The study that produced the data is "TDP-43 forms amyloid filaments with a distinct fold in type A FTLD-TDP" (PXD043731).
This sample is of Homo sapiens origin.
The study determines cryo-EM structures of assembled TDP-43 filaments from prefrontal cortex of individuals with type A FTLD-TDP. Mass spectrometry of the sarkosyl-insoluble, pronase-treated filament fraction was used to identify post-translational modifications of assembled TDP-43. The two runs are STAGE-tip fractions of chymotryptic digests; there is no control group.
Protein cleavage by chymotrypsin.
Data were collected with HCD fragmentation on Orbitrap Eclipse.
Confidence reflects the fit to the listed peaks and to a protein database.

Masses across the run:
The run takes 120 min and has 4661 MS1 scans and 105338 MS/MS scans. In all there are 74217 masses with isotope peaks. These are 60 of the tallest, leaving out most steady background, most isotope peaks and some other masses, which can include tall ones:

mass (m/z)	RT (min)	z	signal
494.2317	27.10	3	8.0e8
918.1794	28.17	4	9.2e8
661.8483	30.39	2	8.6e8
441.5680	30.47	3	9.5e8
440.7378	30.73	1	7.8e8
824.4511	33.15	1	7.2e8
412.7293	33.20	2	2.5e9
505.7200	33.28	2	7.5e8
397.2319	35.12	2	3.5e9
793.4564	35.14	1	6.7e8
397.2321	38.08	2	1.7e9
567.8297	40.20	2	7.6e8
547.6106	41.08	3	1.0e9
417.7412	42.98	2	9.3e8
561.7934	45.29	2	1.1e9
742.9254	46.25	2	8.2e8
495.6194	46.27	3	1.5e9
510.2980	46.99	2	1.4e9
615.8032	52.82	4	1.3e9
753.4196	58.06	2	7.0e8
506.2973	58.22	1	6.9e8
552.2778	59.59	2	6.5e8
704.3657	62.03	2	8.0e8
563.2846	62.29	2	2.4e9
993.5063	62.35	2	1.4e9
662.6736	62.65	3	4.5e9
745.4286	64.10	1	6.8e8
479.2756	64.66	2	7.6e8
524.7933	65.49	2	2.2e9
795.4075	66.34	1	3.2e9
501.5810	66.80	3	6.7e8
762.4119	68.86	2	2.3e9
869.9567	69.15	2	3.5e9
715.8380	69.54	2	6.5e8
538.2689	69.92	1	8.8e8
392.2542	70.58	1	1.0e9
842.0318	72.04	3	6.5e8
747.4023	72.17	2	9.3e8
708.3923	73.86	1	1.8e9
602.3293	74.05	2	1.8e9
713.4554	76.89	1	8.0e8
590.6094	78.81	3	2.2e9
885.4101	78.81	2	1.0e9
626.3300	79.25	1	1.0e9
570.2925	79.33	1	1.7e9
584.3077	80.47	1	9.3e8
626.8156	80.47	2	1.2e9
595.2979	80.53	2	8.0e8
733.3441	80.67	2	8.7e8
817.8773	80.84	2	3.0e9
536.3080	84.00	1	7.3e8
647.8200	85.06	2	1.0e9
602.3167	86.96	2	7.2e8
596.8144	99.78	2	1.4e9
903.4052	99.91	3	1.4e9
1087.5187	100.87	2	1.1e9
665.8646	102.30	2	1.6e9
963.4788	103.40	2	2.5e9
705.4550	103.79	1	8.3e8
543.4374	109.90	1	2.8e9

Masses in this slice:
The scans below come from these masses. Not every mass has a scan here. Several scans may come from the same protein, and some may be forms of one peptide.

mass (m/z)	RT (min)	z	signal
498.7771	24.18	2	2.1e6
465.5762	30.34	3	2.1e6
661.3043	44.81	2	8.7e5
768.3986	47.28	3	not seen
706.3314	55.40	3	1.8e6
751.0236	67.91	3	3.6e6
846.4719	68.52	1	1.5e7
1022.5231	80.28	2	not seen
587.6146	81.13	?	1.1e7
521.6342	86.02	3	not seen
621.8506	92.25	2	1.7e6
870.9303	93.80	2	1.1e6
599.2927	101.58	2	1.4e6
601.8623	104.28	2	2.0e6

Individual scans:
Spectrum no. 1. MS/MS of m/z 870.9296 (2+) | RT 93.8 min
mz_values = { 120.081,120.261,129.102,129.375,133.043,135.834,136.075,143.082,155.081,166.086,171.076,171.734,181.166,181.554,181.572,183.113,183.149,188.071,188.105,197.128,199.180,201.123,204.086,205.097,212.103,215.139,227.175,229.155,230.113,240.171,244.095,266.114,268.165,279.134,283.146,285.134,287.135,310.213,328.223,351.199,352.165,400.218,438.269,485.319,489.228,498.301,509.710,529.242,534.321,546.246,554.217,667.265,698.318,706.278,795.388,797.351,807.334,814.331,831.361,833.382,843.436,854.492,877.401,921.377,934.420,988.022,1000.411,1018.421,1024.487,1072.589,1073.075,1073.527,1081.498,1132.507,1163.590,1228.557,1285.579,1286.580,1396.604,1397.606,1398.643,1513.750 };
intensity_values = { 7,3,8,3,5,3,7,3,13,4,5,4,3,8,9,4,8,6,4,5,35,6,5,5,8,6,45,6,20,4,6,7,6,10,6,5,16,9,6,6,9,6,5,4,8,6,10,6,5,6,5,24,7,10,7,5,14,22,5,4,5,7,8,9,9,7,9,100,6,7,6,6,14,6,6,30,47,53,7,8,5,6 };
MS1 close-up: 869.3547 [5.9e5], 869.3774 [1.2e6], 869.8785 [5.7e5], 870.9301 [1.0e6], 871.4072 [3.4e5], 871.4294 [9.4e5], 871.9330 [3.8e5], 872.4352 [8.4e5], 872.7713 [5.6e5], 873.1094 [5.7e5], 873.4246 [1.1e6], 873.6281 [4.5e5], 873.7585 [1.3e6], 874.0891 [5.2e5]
Labelled peaks: 205.097 (y(1) +W), 352.165 (y(2) +F), 489.228 (y(3) +H), 546.246 (y(4) +G), 706.278 (y(5) +C[Carbamidomethyl]), 807.334 (y(6) +T), 921.377 (y(7) +N), 1018.421 (y(8) +P), 509.710 (y(8)²⁺), 1228.557 (y(10) +PL), 1285.579 (y(11) +G), 227.175 (b(2) +IL), 328.223 (b(3) +T), 1000.411 (y(8)-H2O), 1396.604 (y(12)-NH3), 698.318 (y(12)-H2O²⁺), 310.213 (b(3)-H2O), 438.269 (b(4)-H2O), 199.180 (a(2)), 155.081 (internal GP), 197.128 (internal LT-H2O), 212.103 (internal PN), 215.139 (internal LT), 230.113 (internal TQ), 268.165 (internal GPL), 285.134 (internal HF), 287.135 (internal TQG), 400.218 (internal LTQG), 667.265 (internal PNTC[Carbamidomethyl]GH), 120.081 (immonium F), 133.043 (immonium C(cam)), 1286.580 (y(11) iso1), 1397.606 (y(12)-NH3 iso1)
Possible identities:
  ILTQGPLPNTC[Carbamidomethyl]GHFW (99%)
Protein: Tyrosine-protein phosphatase non-receptor type 1 (PTPN1, P18031)

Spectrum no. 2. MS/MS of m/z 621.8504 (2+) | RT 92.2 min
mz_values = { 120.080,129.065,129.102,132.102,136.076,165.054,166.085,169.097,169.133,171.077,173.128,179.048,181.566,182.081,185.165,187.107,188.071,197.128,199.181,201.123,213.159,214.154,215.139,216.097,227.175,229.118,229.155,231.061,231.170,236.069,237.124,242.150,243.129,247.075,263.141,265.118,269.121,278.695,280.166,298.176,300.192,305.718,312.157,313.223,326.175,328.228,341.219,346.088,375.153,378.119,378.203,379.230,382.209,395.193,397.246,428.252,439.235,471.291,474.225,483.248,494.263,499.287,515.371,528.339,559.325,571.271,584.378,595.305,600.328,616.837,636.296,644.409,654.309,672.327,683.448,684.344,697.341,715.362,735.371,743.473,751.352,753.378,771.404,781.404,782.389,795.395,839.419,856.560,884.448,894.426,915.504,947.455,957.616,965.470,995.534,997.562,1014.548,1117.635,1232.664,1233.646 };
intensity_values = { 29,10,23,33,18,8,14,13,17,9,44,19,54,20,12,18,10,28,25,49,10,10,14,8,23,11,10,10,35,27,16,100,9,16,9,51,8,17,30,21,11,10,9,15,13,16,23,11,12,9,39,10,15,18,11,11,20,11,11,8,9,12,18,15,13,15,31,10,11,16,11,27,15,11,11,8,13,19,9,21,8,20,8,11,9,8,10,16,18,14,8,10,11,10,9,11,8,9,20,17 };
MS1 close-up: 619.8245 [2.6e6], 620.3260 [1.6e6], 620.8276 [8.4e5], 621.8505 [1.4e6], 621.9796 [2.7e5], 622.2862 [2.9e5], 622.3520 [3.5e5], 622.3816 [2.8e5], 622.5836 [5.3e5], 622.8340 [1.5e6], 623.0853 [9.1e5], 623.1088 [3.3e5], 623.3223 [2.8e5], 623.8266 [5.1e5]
Labelled peaks: 132.102 (y(1) +L), 231.170 (y(2) +V), 528.339 (y(5) +PVT), 129.065 (b(2) +GA), 242.150 (b(3) +I), 341.219 (b(4) +V), 428.252 (b(5) +S), 499.287 (b(6) +A), 600.328 (b(7) +T), 715.362 (b(8) +D), 213.159 (y(2)-H2O), 214.154 (a(3)), 313.223 (a(4))
Possible identities:
  GAIVSATDPVTVL (99%)
Protein: Sodium/hydrogen exchanger 6 (SLC9A6, Q92581)
Likely co-fragmented peptide: KKDVIVQDDDVDC[Carbamidomethyl]TLVEKRVL [z=4] - 471.291 (b(4)), 584.378 (b(5)), 644.409 (y(5)), 683.448 (b(6)), 743.473 (y(6)), 856.560 (y(7)), 1117.635 (y(9)), 1232.664 (y(10))

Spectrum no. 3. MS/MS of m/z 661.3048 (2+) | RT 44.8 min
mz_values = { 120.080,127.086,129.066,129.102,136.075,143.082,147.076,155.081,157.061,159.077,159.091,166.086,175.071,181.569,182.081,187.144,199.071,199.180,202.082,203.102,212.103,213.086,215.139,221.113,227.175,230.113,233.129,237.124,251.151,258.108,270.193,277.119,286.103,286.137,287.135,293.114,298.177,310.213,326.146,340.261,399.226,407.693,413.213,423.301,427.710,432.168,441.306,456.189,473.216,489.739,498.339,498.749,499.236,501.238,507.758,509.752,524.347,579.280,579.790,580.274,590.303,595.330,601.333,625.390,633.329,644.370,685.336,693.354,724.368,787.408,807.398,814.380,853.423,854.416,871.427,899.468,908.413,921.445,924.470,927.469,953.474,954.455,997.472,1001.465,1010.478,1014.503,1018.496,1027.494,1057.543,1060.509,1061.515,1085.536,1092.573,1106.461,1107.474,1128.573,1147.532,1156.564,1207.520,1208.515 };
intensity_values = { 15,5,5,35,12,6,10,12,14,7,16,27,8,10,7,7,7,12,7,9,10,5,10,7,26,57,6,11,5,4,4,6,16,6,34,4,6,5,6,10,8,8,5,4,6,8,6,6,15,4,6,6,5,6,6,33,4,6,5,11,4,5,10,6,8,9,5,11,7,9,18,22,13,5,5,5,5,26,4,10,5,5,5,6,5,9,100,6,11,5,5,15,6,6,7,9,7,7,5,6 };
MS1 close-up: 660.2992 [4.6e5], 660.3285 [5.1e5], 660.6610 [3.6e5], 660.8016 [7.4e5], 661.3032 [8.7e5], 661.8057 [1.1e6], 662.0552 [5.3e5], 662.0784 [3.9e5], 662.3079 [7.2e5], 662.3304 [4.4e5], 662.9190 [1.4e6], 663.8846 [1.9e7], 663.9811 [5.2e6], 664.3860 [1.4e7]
Labelled peaks: 166.086 (y(1) +F), 580.274 (y(4) +REE), 693.354 (y(5) +L), 807.398 (y(6) +N), 921.445 (y(7) +N), 1018.496 (y(8) +P), 509.752 (y(8)²⁺), 1147.532 (y(9) +E), 175.071 (b(2) +SS), 1027.494 (b(9)), 277.119 (y(2)-H2O), 1001.465 (y(8)-NH3), 501.238 (y(8)-NH3²⁺), 157.061 (b(2)-H2O), 286.103 (b(3)-H2O), 147.076 (a(2)), 326.146 (internal PNN), 595.330 (internal PNNLR), 120.080 (immonium F)
Possible identities:
  SSEPNNLREEF (99%)
Protein: Band 4.1-like protein 4B (EPB41L4B, Q9H329)

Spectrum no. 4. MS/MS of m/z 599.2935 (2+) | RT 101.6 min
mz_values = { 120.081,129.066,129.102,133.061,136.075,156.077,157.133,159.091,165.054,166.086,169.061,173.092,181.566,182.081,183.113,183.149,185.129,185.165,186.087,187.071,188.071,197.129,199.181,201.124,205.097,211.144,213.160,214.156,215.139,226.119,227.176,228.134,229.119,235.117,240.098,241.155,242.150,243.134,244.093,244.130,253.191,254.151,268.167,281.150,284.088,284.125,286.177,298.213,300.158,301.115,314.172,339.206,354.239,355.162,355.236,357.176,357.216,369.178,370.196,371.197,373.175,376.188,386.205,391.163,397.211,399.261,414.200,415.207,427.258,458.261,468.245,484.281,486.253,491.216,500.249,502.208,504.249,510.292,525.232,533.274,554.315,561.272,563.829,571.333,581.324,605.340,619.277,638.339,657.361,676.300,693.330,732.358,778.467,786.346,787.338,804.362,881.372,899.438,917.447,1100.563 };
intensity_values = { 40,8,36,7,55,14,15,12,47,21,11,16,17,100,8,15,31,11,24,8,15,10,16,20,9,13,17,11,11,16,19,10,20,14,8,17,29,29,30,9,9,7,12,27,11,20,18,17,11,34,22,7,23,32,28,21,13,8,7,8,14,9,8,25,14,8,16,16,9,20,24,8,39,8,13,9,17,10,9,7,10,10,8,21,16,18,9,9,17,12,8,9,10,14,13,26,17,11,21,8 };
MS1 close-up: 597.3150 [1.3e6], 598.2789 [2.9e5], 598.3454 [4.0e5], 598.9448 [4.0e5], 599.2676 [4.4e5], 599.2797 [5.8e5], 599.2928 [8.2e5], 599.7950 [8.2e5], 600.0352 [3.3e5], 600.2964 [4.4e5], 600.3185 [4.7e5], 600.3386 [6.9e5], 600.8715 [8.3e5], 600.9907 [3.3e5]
Labelled peaks: 182.081 (y(1) +Y), 281.150 (y(2) +V), 186.087 (b(2) +GQ), 301.115 (b(3) +D), 414.200 (b(4) +L), 561.272 (b(5) +F), 676.300 (b(6) +D), 804.362 (b(7) +Q), 917.447 (b(8) +I), 169.061 (b(2)-NH3), 284.088 (b(3)-NH3), 786.346 (b(7)-H2O), 787.338 (b(7)-NH3), 899.438 (b(8)-H2O), 386.205 (a(4)), 533.274 (a(5)), 357.176 (internal QDL), 376.188 (internal DLF), 391.163 (internal FDQ), 491.216 (internal DLFD), 504.249 (internal QDLF), 120.081 (immonium F), 136.075 (immonium Y)
Possible identities:
  GQDLFDQIVY (99%)
Protein: Band 4.1-like protein 4B (EPB41L4B, Q9H329)

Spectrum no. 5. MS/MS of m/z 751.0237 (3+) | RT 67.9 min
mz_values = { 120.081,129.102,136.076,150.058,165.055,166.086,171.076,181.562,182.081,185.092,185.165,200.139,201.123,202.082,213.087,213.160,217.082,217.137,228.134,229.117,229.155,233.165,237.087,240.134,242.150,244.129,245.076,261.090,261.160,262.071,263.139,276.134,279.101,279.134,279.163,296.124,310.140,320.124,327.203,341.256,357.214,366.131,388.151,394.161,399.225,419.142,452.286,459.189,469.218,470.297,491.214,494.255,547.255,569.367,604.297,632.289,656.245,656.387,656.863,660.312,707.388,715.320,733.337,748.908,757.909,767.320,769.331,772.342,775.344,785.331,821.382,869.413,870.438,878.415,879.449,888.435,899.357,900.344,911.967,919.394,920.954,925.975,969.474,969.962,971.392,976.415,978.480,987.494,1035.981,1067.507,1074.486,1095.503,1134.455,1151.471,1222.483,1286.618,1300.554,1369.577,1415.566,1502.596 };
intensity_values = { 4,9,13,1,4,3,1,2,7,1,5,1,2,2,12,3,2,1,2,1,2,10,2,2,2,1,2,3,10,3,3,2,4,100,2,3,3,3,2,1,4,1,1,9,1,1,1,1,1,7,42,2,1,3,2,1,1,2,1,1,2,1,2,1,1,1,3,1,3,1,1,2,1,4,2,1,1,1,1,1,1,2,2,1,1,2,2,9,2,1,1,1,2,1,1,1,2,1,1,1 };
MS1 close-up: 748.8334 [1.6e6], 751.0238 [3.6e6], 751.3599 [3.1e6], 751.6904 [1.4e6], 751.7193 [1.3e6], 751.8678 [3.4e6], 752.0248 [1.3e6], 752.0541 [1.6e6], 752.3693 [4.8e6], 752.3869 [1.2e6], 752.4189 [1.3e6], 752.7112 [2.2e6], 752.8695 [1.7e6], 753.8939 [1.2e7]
Labelled peaks: 182.081 (y(1) +Y), 296.124 (y(2) +N), 1151.471 (y(10)), 213.160 (b(2) +VI), 341.256 (b(3) +K), 470.297 (b(4) +E), 569.367 (b(5) +V), 656.387 (b(6) +S), 987.494 (b(9) +SED), 494.255 (b(9)²⁺), 821.382 (b(15)²⁺), 878.415 (b(16)²⁺ +N), 978.480 (b(18)²⁺ +LS), 279.101 (y(2)-NH3), 366.131 (y(3)-NH3), 1134.455 (y(10)-NH3), 1067.507 (y(19)-H2O²⁺), 452.286 (b(4)-H2O), 969.474 (b(9)-H2O), 869.413 (b(16)-H2O²⁺), 969.962 (b(18)-NH3²⁺), 185.165 (a(2)), 136.076 (immonium Y)
Possible identities:
  VIKEVSSEDIADMHSNLSNY (99%)
Protein: Phosphatidylinositol 5-phosphate 4-kinase type-2 gamma (PIP4K2C, Q8TBX8)

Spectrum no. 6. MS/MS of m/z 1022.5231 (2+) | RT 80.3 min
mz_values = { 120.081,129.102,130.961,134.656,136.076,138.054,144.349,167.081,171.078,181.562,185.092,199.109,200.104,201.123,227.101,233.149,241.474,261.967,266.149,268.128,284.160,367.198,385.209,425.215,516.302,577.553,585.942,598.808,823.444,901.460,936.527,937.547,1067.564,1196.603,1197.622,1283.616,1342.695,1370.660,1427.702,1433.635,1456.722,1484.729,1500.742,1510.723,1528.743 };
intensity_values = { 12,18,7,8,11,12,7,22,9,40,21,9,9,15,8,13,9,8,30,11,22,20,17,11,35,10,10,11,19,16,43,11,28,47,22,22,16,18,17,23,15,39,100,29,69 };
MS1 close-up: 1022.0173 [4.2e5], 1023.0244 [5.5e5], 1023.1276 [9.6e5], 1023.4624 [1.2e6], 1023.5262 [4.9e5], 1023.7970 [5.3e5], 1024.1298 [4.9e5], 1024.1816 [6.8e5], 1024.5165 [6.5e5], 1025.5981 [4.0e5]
Labelled peaks: 233.149 (y(2) +TL), 516.302 (y(5) +PSV), 200.104 (b(2) +AQ), 425.215 (b(4) +QP), 823.444 (b(7) +REI), 936.527 (b(8) +I), 1067.564 (b(9) +M), 1196.603 (b(10) +E), 598.808 (b(10)²⁺), 1370.660 (b(12) +SS), 1427.702 (b(13) +G), 1528.743 (b(14) +T), 1510.723 (b(14)-H2O), 1500.742 (a(14)), 266.149 (internal PSV-H2O), 284.160 (internal PSV), 385.209 (internal TPSV)
Possible identities:
  AQQPREIIMESSGTPSVTL (99%)
Protein: Adhesion G protein-coupled receptor B3 (ADGRB3, O60242)

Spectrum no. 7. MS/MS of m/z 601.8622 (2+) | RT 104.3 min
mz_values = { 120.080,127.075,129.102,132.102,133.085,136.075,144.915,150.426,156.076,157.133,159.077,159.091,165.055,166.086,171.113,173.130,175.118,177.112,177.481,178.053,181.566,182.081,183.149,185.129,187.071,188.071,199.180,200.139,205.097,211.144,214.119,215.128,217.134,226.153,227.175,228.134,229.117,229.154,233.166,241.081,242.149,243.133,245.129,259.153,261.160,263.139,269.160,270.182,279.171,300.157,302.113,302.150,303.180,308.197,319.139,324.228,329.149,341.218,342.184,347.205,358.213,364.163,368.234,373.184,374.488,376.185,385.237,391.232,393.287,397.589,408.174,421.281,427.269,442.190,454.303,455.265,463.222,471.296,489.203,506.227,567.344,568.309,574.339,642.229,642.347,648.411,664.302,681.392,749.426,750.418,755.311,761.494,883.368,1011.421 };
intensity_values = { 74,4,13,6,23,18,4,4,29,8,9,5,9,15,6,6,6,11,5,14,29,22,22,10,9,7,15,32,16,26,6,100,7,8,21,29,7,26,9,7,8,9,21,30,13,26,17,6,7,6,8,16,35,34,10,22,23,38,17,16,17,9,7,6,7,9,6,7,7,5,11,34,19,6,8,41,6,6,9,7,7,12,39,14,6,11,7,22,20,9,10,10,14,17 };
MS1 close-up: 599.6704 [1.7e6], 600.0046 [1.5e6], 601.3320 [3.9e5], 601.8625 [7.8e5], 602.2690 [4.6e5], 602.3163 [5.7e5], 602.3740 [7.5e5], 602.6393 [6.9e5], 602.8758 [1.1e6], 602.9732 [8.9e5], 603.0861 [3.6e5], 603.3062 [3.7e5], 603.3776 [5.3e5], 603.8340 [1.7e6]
Labelled peaks: 182.081 (y(1) +Y), 329.149 (y(2) +F), 749.426 (y(6)), 228.134 (b(2) +NI), 341.218 (b(3) +L), 454.303 (b(4) +L), 648.411 (b(6) +PP), 761.494 (b(7) +I), 200.139 (a(2)), 120.080 (immonium F), 136.075 (immonium Y)
Possible identities:
  NILLPPIIFY (99%)
Protein: Sodium/hydrogen exchanger 6 (SLC9A6, Q92581)

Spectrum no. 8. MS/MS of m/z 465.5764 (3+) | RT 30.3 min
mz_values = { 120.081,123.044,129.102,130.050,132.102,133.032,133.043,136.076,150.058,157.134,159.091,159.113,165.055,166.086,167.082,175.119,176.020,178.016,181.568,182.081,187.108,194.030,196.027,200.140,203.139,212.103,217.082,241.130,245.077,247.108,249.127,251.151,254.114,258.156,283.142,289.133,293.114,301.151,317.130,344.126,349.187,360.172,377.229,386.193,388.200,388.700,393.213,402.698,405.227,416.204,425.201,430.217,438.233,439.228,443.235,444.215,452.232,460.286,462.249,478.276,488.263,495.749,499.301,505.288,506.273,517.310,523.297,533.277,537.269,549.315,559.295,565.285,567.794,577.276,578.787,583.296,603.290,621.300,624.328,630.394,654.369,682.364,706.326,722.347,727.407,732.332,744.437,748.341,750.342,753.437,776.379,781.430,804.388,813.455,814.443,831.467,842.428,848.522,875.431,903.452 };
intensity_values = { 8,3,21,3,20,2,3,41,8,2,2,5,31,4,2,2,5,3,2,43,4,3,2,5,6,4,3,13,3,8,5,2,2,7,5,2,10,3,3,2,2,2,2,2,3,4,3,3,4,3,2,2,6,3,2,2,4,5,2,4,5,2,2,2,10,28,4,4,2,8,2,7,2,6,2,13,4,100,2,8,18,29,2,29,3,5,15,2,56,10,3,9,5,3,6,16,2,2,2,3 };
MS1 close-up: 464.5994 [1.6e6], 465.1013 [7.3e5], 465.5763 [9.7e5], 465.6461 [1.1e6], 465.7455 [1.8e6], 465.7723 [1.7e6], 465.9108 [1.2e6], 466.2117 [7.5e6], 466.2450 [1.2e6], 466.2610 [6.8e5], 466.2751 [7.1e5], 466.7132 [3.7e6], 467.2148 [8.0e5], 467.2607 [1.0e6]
Labelled peaks: 132.102 (y(1) +L), 203.139 (y(2) +A), 405.227 (y(4) +TT), 289.133 (b(2) +KC[Carbamidomethyl]), 360.172 (b(3) +A), 488.263 (b(4) +K), 804.388 (b(7) +C[Carbamidomethyl]GV), 402.698 (b(7)²⁺), 903.452 (b(8) +V), 452.232 (b(8)²⁺), 495.749 (b(9)²⁺ +S), 537.269 (b(10)-H2O²⁺), 133.043 (immonium C(cam))
Possible identities:
  KC[Carbamidomethyl]AKC[Carbamidomethyl]GVVSTTAL (90%)
Protein: Adhesion G protein-coupled receptor B3 (ADGRB3, O60242)

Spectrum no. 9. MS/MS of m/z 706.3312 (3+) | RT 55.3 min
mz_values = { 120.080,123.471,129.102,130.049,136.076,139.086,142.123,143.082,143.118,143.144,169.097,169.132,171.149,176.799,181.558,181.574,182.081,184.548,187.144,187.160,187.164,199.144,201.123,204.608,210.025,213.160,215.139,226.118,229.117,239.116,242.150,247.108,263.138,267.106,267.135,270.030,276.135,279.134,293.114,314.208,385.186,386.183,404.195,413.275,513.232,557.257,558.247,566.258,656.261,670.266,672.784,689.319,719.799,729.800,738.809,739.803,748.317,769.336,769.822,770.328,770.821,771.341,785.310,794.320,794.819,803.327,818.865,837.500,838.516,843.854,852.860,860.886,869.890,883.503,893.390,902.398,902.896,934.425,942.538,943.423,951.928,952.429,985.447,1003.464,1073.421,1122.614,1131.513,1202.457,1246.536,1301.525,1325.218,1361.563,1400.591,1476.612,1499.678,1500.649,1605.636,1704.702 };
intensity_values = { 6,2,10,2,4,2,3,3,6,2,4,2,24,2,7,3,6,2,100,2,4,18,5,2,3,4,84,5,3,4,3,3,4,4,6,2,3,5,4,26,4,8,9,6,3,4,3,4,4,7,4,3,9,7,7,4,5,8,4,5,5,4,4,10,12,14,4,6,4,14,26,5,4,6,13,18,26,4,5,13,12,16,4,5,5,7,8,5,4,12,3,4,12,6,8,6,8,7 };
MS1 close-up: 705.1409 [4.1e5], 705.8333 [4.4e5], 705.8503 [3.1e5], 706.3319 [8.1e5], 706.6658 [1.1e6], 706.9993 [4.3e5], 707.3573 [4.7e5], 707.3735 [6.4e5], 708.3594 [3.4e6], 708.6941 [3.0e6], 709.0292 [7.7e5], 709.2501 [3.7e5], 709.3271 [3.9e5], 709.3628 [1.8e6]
Labelled peaks: 267.135 (y(2) +TF), 404.195 (y(3) +H), 1003.464 (y(8)), 1131.513 (y(9) +Q), 566.258 (y(9)²⁺), 1246.536 (y(10) +D), 1361.563 (y(11) +D), 1476.612 (y(12) +D), 738.809 (y(12)²⁺), 1605.636 (y(13) +E), 803.327 (y(13)²⁺), 1704.702 (y(14) +V), 852.860 (y(14)²⁺), 902.398 (y(15)²⁺ +V), 951.928 (y(16)²⁺ +V), 215.139 (b(2) +TL), 314.208 (b(3) +V), 413.275 (b(4) +V), 386.183 (y(3)-H2O), 985.447 (y(8)-H2O), 557.257 (y(9)-H2O²⁺), 672.784 (y(11)-NH3²⁺), 729.800 (y(12)-H2O²⁺), 794.320 (y(13)-H2O²⁺), 794.819 (y(13)-NH3²⁺), 843.854 (y(14)-H2O²⁺), 893.390 (y(15)-H2O²⁺), 943.423 (y(16)-NH3²⁺), 187.144 (a(2)), 171.149 (internal VV-CO), 199.144 (internal VV), 201.123 (internal VE-CO), 213.160 (internal LV), 229.117 (internal VE), 239.116 (internal HT), 120.080 (immonium F), 902.896 (y(15)²⁺ iso1), 952.429 (y(16)²⁺ iso1)
Possible identities:
  TLVVVEDDDQGREQEHTF (99%)
Protein: Band 4.1-like protein 4B (EPB41L4B, Q9H329)

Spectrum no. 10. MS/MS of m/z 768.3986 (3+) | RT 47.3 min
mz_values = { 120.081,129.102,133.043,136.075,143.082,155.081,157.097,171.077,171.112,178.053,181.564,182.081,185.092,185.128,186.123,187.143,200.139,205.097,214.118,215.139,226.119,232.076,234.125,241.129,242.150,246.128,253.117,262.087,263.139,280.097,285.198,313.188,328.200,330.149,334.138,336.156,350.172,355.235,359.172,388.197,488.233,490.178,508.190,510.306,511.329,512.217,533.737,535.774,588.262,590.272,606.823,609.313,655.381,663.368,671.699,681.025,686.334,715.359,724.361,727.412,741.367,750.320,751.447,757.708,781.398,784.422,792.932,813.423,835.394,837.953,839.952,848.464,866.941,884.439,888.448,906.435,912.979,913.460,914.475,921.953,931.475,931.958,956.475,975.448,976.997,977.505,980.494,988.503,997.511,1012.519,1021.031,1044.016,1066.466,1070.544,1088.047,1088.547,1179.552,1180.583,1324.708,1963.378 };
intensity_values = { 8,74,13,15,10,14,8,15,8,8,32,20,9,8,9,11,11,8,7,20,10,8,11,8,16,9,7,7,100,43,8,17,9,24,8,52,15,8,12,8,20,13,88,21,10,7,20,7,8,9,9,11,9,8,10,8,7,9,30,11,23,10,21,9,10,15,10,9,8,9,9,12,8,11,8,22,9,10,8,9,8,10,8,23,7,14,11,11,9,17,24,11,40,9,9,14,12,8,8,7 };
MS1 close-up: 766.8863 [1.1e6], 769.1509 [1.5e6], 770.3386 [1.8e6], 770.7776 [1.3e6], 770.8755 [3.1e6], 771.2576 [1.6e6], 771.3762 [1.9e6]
Labelled peaks: 263.139 (y(2) +PF), 350.172 (y(3) +S), 931.958 (y(17)²⁺), 988.503 (y(18)²⁺ +L), 1088.047 (y(20)²⁺ +AQ), 200.139 (b(2) +KA), 328.200 (b(3) +Q), 606.823 (b(11)²⁺), 663.368 (b(12)²⁺ +I), 784.422 (b(15)²⁺ +QGG), 848.464 (b(16)²⁺ +K), 912.979 (b(17)²⁺ +E), 977.505 (b(18)²⁺ +E), 1021.031 (b(19)²⁺ +S), 1044.016 (y(19)-NH3²⁺), 839.952 (b(16)-NH3²⁺), 1012.519 (b(19)-NH3²⁺), 313.188 (internal AQL), 120.081 (immonium F), 1088.547 (y(20)²⁺ iso1)
Possible identities:
  KAQLENASRVN[Deamidated]IQGGKEESPF (50%)
  KAQLEN[Deamidated]ASRVNIQGGKEESPF (30%)
  something else (20%)
Protein: Band 4.1-like protein 4B (EPB41L4B, Q9H329), if the peptide is right

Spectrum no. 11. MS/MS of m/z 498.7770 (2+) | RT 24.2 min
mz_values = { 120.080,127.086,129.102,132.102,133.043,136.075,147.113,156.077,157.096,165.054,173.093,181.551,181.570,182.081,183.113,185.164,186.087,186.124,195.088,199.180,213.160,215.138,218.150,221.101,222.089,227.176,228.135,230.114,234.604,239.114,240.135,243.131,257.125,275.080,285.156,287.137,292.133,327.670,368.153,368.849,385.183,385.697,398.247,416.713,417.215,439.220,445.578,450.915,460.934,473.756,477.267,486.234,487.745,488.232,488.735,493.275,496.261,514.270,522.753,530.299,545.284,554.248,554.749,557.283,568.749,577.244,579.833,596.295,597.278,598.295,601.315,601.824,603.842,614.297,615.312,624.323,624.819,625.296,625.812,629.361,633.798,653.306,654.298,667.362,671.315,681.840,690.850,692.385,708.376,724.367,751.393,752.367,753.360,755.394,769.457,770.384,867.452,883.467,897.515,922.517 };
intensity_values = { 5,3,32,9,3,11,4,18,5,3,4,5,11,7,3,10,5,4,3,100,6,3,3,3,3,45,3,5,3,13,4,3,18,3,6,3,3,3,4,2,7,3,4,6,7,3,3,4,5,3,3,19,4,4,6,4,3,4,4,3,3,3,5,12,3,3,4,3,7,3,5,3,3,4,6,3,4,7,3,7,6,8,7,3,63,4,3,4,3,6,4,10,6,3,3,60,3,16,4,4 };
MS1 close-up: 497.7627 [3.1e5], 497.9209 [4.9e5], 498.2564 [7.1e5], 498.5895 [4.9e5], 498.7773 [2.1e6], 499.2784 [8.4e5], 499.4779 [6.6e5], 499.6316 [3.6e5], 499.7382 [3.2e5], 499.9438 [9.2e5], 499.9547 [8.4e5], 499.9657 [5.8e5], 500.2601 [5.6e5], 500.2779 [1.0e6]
Labelled peaks: 156.077 (y(1) +H), 257.125 (y(2) +T), 385.183 (y(3) +Q), 486.234 (y(4) +T), 614.297 (y(5) +Q), 671.315 (y(6) +G), 770.384 (y(7) +V), 385.697 (y(7)²⁺), 883.467 (y(8) +L), 227.176 (b(2) +IL), 239.114 (y(2)-H2O), 368.153 (y(3)-NH3), 597.278 (y(5)-NH3), 653.306 (y(6)-H2O), 654.298 (y(6)-NH3), 752.367 (y(7)-H2O), 753.360 (y(7)-NH3), 199.180 (a(2)), 129.102 (internal VG-CO), 157.096 (internal VG), 185.164 (internal LV-CO), 186.087 (internal GQ), 213.160 (internal LV), 230.114 (internal QT), 285.156 (internal VGQ), 287.137 (internal GQT)
Possible identities:
  ILVGQTQTH (99%)
Protein: Adhesion G protein-coupled receptor B3 (ADGRB3, O60242)

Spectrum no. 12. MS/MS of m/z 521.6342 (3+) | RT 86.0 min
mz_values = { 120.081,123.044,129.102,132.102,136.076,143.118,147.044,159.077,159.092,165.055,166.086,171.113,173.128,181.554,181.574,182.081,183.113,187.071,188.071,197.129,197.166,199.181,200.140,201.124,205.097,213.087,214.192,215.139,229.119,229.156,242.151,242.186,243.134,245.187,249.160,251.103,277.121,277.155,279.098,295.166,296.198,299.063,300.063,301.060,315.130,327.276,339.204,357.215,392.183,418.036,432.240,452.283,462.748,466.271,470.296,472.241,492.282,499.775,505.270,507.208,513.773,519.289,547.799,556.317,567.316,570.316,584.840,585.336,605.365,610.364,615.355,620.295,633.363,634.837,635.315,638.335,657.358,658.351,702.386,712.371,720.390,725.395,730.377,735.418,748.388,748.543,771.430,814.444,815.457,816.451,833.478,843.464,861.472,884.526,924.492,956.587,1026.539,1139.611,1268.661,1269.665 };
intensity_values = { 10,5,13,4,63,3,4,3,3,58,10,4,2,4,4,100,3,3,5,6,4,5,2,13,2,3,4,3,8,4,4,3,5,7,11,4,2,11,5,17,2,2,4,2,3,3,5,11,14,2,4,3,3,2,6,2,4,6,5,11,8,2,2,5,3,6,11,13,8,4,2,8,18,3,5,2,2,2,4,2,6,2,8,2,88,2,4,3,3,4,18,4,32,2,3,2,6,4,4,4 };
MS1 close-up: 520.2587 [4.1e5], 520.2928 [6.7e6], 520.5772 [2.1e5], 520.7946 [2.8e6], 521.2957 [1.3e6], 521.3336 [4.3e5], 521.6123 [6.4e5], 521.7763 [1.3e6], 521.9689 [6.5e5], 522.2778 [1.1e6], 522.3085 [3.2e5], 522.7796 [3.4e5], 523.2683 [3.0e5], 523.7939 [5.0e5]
Labelled peaks: no assignments
Possible identities: not identified

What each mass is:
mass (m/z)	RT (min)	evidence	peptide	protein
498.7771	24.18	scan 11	ILVGQTQTH	ADGRB3
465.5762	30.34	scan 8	KC[Carbamidomethyl]AKC[Carbamidomethyl]GVVSTTAL	ADGRB3
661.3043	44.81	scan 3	SSEPNNLREEF	EPB41L4B
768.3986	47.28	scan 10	KAQLENASRVN[Deamidated]IQGGKEESPF (uncertain)	EPB41L4B, if the peptide is right
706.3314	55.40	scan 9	TLVVVEDDDQGREQEHTF	EPB41L4B
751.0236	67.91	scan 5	VIKEVSSEDIADMHSNLSNY	PIP4K2C
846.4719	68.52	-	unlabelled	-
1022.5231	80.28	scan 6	AQQPREIIMESSGTPSVTL	ADGRB3
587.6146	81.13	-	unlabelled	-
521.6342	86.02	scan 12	unlabelled	-
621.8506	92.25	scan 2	GAIVSATDPVTVL	SLC9A6
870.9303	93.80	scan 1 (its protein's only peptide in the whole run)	ILTQGPLPNTC[Carbamidomethyl]GHFW	PTPN1 (rests on one peptide)
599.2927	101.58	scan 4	GQDLFDQIVY	EPB41L4B
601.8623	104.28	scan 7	NILLPPIIFY	SLC9A6

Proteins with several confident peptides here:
- Scans 2 and 7: 2 peptides of Sodium/hydrogen exchanger 6 (SLC9A6, Q92581). These scans cover residues 185-194 and 256-268 of its 701 residues.
- Scans 3, 4 and 9: 3 peptides of Band 4.1-like protein 4B (EPB41L4B, Q9H329). These scans cover residues 107-116, 166-176 and 324-341 of its 900 residues. Scan 10 may belong here too.
- Scans 6, 8 and 11: 3 peptides of Adhesion G protein-coupled receptor B3 (ADGRB3, O60242). These scans cover residues 863-881, 928-936 and 1075-1087 of its 1522 residues.